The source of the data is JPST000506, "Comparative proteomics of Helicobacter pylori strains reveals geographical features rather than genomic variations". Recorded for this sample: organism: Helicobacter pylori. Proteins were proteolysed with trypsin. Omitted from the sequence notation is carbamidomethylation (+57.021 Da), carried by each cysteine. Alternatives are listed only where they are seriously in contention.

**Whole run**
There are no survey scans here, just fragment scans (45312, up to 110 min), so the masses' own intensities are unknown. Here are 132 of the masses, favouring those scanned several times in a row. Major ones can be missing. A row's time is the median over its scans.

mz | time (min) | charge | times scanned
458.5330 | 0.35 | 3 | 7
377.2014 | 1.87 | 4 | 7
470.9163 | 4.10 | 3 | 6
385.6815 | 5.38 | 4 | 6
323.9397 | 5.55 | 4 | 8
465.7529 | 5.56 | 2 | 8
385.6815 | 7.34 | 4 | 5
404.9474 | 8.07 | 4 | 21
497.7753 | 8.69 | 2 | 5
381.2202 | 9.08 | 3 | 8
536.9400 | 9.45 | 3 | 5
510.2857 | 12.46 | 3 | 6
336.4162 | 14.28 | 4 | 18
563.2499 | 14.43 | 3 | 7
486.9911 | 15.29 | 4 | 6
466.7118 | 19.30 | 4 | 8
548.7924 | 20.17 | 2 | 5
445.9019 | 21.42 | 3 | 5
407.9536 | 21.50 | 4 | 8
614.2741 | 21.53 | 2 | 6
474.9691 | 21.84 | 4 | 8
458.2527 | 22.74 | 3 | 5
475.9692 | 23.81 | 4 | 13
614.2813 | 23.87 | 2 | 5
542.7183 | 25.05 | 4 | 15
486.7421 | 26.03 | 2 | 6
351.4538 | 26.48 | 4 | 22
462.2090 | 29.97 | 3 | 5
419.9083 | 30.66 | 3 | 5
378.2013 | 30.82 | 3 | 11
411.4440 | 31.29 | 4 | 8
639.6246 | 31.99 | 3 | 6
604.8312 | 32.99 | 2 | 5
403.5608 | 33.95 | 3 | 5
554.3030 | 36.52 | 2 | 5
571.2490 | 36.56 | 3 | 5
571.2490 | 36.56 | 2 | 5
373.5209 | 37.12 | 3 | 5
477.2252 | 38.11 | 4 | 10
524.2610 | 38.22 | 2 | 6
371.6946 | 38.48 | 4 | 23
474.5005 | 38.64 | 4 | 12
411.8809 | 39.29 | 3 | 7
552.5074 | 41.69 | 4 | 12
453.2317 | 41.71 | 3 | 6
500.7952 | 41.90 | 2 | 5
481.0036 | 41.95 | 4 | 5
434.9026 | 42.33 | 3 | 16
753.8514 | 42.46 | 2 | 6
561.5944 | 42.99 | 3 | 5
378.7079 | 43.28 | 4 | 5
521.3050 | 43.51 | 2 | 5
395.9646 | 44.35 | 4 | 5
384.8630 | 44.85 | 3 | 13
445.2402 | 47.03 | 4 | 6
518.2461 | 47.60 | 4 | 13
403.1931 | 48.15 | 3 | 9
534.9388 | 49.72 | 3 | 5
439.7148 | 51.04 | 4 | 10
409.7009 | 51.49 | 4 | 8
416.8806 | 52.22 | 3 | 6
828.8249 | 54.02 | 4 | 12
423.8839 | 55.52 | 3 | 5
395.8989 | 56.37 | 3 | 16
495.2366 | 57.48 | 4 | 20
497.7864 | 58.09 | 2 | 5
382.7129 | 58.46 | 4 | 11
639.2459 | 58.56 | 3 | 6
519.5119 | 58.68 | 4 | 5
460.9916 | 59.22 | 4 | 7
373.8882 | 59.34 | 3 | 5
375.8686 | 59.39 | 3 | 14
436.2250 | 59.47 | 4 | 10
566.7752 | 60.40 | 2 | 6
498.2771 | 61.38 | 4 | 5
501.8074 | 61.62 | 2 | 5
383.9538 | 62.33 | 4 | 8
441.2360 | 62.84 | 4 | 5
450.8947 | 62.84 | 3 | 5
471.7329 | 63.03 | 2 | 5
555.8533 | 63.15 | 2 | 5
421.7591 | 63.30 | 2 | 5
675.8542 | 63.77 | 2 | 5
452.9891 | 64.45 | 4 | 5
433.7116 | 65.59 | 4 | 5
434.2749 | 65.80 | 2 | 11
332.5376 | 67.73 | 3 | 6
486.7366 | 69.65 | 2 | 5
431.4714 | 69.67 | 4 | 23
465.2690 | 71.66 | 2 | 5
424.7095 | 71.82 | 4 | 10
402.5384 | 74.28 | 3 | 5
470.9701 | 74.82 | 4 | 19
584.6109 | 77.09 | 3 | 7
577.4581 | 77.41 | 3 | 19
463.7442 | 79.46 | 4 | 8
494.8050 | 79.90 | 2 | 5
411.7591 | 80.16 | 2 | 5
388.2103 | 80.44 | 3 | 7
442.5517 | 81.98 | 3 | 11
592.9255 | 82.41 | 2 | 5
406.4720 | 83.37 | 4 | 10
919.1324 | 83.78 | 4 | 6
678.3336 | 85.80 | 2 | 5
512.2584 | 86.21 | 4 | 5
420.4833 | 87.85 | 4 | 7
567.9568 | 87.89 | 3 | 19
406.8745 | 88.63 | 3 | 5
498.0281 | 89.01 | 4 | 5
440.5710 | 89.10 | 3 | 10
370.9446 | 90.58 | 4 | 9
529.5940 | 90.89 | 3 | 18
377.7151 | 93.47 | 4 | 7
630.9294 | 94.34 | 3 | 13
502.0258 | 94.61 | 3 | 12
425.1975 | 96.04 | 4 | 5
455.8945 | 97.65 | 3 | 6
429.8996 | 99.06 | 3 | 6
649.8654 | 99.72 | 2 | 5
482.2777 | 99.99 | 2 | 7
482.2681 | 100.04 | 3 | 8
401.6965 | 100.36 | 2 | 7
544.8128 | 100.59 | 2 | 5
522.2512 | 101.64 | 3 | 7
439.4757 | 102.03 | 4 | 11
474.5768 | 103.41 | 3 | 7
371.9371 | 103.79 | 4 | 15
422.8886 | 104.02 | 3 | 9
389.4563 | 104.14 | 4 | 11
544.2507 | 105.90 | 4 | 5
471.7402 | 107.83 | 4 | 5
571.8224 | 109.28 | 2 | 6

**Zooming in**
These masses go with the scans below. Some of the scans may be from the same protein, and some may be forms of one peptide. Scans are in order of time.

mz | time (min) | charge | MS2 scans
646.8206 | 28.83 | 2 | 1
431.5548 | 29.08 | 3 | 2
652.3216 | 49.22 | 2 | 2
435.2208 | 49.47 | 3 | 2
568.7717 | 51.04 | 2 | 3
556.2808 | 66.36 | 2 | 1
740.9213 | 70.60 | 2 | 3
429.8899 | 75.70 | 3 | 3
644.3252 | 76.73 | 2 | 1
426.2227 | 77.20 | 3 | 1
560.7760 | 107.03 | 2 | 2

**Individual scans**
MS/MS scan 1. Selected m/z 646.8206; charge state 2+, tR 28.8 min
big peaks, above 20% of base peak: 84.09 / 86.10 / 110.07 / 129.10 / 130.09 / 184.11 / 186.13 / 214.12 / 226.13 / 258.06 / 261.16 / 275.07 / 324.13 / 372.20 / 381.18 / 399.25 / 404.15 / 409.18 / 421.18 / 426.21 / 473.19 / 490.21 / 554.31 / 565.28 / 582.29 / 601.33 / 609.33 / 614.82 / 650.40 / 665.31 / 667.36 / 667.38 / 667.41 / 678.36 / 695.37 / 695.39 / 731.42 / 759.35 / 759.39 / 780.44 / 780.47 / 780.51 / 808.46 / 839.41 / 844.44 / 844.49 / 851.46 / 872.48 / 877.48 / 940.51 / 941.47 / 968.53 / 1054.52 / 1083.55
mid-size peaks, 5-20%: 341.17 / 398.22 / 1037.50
Shortlist:
  RGM(+15.99)EVGLICNK	90%
From: Hydantoinase/oxoprolinase family protein (RGC53_06750, A0AAW8XF78)
What each peak is:
- y3, 421.18
- b4, 490.21
- b7, 759.39
- b8, 872.48
- y1-NH3, 130.09
- y3-NH3, 404.15
- b4-CH4SO, 426.21
- prec-CH4SO 2+, 614.82

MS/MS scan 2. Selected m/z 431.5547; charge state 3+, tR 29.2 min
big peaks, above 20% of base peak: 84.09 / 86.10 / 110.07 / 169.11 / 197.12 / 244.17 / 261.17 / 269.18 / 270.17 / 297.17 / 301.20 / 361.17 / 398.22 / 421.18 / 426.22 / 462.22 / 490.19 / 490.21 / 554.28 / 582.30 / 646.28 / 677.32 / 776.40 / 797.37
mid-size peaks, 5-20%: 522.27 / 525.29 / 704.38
Shortlist:
  RGM(+15.99)EVGLICNK	90%
From: Hydantoinase/oxoprolinase family protein (RGC53_06750, A0AAW8XF78)
What each peak is:
- y3, 421.18
- y6, 704.38
- b3, 361.17
- b4, 490.21
- b3-CH4SO, 297.17
- b6-CH4SO, 582.30

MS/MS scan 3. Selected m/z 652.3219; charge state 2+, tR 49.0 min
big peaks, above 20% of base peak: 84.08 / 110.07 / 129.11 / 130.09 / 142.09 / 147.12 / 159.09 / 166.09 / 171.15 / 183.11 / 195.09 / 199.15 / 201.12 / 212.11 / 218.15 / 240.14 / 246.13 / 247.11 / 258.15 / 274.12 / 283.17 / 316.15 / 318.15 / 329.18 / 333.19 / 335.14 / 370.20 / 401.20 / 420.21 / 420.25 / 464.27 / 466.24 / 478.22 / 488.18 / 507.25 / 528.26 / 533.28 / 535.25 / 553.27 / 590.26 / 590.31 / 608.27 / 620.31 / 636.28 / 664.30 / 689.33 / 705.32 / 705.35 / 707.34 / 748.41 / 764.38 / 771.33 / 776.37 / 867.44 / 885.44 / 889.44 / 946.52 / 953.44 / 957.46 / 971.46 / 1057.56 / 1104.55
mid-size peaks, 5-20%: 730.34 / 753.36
Shortlist:
  VM(+15.99)ATHGGTISWK	99%
From: Hydantoinase/oxoprolinase family protein (RGC53_06750, A0AAW8XF78)
What each peak is:
- y1, 147.12
- y2, 333.19
- y7, 748.41
- y10, 1057.56
- b2, 247.11
- b3, 318.15
- b8, 771.33
- b10, 971.46
- y1-NH3, 130.09
- y8-H2O, 867.44
- b10-H2O, 953.44
- immonium H, 110.07
- immonium W, 159.09

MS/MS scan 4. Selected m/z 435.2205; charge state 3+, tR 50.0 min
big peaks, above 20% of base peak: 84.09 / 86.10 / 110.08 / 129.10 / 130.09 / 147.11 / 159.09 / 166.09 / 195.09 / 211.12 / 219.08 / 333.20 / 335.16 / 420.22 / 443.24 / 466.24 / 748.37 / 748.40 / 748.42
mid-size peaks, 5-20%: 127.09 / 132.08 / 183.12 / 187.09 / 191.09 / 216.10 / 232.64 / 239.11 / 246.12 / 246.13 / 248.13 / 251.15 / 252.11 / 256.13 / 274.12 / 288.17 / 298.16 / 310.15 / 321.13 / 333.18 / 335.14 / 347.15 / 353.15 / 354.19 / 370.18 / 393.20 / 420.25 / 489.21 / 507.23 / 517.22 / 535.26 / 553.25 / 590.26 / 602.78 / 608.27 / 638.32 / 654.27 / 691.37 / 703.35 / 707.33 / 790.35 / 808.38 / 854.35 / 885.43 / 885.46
Shortlist:
  VM(+15.99)ATHGGTISWK	99%
From: Hydantoinase/oxoprolinase family protein (RGC53_06750, A0AAW8XF78)
What each peak is:
- y1, 147.11
- y3, 420.22
- y6, 691.37
- y7, 748.40
- y8, 885.46
- y8 2+, 443.24
- y11 2+, 602.78
- y1-H2O, 129.10
- immonium W, 159.09

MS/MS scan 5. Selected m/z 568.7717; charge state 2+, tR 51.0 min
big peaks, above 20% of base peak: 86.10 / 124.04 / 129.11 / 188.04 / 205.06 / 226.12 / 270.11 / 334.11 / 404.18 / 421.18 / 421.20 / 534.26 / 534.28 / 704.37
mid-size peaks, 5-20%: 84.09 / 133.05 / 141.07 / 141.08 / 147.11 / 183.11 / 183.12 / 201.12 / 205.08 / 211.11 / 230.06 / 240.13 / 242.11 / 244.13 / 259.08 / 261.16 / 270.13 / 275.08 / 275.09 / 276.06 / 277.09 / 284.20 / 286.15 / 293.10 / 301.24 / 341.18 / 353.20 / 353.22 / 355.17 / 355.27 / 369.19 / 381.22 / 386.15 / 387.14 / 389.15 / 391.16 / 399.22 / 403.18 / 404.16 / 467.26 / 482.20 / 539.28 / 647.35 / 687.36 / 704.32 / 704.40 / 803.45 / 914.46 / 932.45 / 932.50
Compared with scan 2, this peptide measures about 156.11 Da lighter. Shared peaks include scan 2's y3 and y6. Moved by the same mass: scan 2's b3 to 205.06 (b2 here).
Shortlist:
  GM(+15.99)EVGLICNK	99%
From: Hydantoinase/oxoprolinase family protein (RGC53_06750, A0AAW8XF78)
What each peak is:
- y1, 147.11
- y2, 261.16
- y3, 421.18
- y4, 534.28
- y5, 647.35
- y6, 704.37
- y7, 803.45
- y8, 932.50
- b2, 205.06
- b3, 334.11
- y2-NH3, 244.13
- y3-H2O, 403.18
- y3-NH3, 404.16
- y6-NH3, 687.36
- y8-H2O, 914.46
- b2-CH4SO, 141.07
- b3-CH4SO, 270.11
- b6-CH4SO, 539.28
- internal GLI, 284.20
- immonium L/I, 86.10

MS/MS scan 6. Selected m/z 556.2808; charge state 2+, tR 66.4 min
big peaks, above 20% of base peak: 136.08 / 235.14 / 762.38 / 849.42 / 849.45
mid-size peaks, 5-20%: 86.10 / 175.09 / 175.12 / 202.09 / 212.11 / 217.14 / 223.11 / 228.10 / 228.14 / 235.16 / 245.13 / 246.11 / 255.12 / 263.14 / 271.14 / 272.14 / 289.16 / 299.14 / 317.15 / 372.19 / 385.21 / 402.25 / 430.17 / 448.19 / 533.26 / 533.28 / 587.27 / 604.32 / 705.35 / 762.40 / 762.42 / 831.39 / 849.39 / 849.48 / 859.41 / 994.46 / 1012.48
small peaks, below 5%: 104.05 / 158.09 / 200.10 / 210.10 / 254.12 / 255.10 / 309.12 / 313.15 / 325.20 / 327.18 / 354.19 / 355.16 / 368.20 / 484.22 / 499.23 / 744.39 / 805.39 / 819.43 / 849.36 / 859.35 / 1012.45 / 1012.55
Shortlist:
  VYSGTAMLNR	99%
From: Hydantoinase/oxoprolinase family protein (RGC53_06750, A0AAW8XF78)
What each peak is:
- y1, 175.12
- y2, 289.16
- y3, 402.25
- y4, 533.28
- y5, 604.32
- y7, 762.40
- y8, 849.42
- y9, 1012.48
- b2, 263.14
- y1-NH3, 158.09
- y3-NH3, 385.21
- y9-H2O, 994.46
- b2-H2O, 245.13
- b8-H2O, 805.39
- a2, 235.14
- internal SGT-H2O, 228.10
- internal SGT, 246.11
- immonium L/I, 86.10
- immonium M, 104.05
- immonium Y, 136.08

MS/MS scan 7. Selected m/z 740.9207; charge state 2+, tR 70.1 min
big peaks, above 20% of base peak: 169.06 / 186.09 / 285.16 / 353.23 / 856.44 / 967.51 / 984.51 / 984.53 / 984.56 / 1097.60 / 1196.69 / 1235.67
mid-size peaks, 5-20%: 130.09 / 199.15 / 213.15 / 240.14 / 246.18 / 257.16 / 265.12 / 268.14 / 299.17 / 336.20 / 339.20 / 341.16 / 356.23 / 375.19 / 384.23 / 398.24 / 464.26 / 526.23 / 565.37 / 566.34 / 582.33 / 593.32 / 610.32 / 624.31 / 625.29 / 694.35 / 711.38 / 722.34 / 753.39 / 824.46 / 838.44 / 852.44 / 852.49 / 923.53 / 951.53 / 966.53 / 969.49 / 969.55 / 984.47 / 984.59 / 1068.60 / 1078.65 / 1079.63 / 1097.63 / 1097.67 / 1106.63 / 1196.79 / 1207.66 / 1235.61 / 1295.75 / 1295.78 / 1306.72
Shortlist:
  GQVVIPVRQEEVK	99%
From: Hydantoinase/oxoprolinase family protein (RGC53_06750, A0AAW8XF78)
What each peak is:
- y2, 246.18
- y8, 984.56
- y9, 1097.63
- y10, 1196.69
- y11, 1295.75
- b3, 285.16
- b4, 384.23
- b10, 1106.63
- b11, 1235.67
- y8-H2O, 966.53
- y8-NH3, 967.51
- y9-H2O, 1079.63
- b2-NH3, 169.06
- a3, 257.16
- a4, 356.23
- internal PVR, 353.23

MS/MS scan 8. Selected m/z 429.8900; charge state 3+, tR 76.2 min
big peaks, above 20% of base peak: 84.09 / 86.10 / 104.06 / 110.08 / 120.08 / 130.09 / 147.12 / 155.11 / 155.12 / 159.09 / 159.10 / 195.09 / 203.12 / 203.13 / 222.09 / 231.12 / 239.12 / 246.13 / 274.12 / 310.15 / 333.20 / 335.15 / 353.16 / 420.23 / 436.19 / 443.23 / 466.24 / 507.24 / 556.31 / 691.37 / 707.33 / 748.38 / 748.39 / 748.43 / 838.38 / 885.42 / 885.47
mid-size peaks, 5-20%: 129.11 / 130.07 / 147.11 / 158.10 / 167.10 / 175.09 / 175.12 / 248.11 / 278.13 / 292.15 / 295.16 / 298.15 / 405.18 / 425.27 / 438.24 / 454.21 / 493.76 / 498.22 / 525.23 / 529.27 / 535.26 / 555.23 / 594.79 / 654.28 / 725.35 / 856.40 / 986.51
Against scan 4, the neutral mass is about 15.99 Da lighter. The peaks in common include that scan's y3, y6, y7, y8 and y8 2+. Moved by the same mass, divided by the ion's charge: scan 4's y11 2+ to 594.79.
Shortlist:
  VMATHGGTISWK	99%
From: Hydantoinase/oxoprolinase family protein (RGC53_06750, A0AAW8XF78)
What each peak is:
- y2, 333.20
- y2 2+, 167.10
- y3, 420.23
- y6, 691.37
- y7, 748.39
- y8, 885.47
- y8 2+, 443.23
- y9, 986.51
- y9 2+, 493.76
- y10 2+, 529.27
- y11 2+, 594.79
- b2, 231.12
- a2, 203.12
- internal ATH, 310.15
- internal THGG, 353.16
- immonium M, 104.06

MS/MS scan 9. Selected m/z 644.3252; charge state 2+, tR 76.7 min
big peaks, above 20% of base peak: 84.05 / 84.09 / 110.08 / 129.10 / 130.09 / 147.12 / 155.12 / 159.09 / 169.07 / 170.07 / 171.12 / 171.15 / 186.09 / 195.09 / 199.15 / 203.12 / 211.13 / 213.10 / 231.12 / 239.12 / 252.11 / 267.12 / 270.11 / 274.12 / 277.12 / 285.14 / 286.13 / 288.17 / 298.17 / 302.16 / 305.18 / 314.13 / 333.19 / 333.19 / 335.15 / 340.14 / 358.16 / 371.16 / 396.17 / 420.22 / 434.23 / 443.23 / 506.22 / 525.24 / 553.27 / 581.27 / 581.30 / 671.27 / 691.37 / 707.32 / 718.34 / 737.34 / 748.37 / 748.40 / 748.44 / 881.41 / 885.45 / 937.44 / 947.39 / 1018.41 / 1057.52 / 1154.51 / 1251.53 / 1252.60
The same neutral mass as scan 8, at another charge. Recurring here: that scan's b2, y2, y3, y6, y7 and y8 2+.
Shortlist:
  VMATHGGTISWK	99%
From: Hydantoinase/oxoprolinase family protein (RGC53_06750, A0AAW8XF78)
What each peak is:
- y2, 333.19
- y3, 420.22
- y6, 691.37
- y7, 748.40
- y8, 885.45
- y8 2+, 443.23
- b2, 231.12
- y8-H2O 2+, 434.23
- b8-H2O, 737.34
- b10-H2O, 937.44
- a2, 203.12
- internal HGG, 252.11
- immonium W, 159.09

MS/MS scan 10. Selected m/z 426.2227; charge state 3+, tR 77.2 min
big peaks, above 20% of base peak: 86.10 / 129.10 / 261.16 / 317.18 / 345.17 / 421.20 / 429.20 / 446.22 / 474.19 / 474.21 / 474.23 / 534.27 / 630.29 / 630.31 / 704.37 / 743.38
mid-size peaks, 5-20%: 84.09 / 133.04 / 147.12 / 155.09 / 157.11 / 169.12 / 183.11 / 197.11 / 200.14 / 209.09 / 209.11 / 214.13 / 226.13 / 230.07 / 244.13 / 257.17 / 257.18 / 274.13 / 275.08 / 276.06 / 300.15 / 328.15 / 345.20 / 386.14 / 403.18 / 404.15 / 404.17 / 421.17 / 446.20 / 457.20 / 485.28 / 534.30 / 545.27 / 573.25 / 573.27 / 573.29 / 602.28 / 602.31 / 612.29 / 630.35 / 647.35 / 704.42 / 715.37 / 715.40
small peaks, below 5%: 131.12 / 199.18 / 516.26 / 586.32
Relative to scan 2, the neutral mass is about 16.00 Da lighter. Recurring here: scan 2's y6. Moved by the same mass: that scan's b3 to 345.17, b4 to 474.21.
Shortlist:
  RGMEVGLICNK	99%
From: Hydantoinase/oxoprolinase family protein (RGC53_06750, A0AAW8XF78)
What each peak is:
- y2, 261.16
- y4, 534.27
- y5, 647.35
- y6, 704.37
- b2, 214.13
- b3, 345.17
- b4, 474.21
- b5, 573.27
- b6, 630.29
- b7, 743.38
- y2-NH3, 244.13
- y3-NH3, 404.15
- y4-H2O, 516.26
- b3-NH3, 328.15
- b6-H2O, 612.29
- a3, 317.18
- a6, 602.31
- internal CN, 275.08
- immonium L/I, 86.10

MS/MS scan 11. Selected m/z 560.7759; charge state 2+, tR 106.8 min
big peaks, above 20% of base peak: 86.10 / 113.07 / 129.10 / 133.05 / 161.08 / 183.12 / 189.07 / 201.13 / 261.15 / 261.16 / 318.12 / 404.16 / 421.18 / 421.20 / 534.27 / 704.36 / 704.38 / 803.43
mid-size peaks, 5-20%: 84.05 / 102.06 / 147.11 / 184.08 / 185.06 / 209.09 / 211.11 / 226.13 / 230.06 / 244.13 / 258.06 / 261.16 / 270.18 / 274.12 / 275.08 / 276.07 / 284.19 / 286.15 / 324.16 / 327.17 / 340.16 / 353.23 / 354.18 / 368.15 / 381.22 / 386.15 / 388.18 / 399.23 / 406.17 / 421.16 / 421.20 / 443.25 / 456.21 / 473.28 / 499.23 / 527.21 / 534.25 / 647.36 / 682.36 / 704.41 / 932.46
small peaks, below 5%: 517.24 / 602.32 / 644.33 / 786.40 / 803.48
Relative to scan 5, the neutral mass is about 15.99 Da lighter. Recurring here: that scan's y1, y2, y3, y4 and y6. Shifted by that mass: that scan's b2 to 189.07, b3 to 318.12.
Shortlist:
  GMEVGLICNK	99%
From: Hydantoinase/oxoprolinase family protein (RGC53_06750, A0AAW8XF78)
What each peak is:
- y1, 147.11
- y2, 261.16
- y3, 421.18
- y4, 534.27
- y5, 647.36
- y6, 704.38
- b2, 189.07
- b3, 318.12
- y1-H2O, 129.10
- y2-NH3, 244.13
- y3-NH3, 404.16
- y4-NH3, 517.24
- y7-NH3, 786.40
- b7-H2O, 682.36
- internal VGL, 270.18
- immonium C(cam), 133.05

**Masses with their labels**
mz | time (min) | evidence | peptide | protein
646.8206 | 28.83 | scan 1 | RGM(+15.99)EVGLICNK | Hydantoinase/oxoprolinase family protein (A0AAW8XF78)
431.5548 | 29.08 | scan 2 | RGM(+15.99)EVGLICNK | Hydantoinase/oxoprolinase family protein (A0AAW8XF78)
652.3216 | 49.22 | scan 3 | VM(+15.99)ATHGGTISWK | Hydantoinase/oxoprolinase family protein (A0AAW8XF78)
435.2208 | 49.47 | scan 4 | VM(+15.99)ATHGGTISWK | Hydantoinase/oxoprolinase family protein (A0AAW8XF78)
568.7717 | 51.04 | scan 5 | GM(+15.99)EVGLICNK | Hydantoinase/oxoprolinase family protein (A0AAW8XF78)
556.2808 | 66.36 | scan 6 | VYSGTAMLNR | Hydantoinase/oxoprolinase family protein (A0AAW8XF78)
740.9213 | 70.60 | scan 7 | GQVVIPVRQEEVK | Hydantoinase/oxoprolinase family protein (A0AAW8XF78)
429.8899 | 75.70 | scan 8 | VMATHGGTISWK | Hydantoinase/oxoprolinase family protein (A0AAW8XF78)
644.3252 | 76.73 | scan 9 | VMATHGGTISWK | Hydantoinase/oxoprolinase family protein (A0AAW8XF78)
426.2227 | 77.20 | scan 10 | RGMEVGLICNK | Hydantoinase/oxoprolinase family protein (A0AAW8XF78)
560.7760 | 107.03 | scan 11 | GMEVGLICNK | Hydantoinase/oxoprolinase family protein (A0AAW8XF78)

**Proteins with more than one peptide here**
- Scans 1, 2, 3, 4, 5, 6, 7, 8, 9, 10 and 11: 5 peptides of Hydantoinase/oxoprolinase family protein (RGC53_06750, A0AAW8XF78). These scans cover residues 71-80, 85-95, 147-159 and 258-269 of its 713 residues.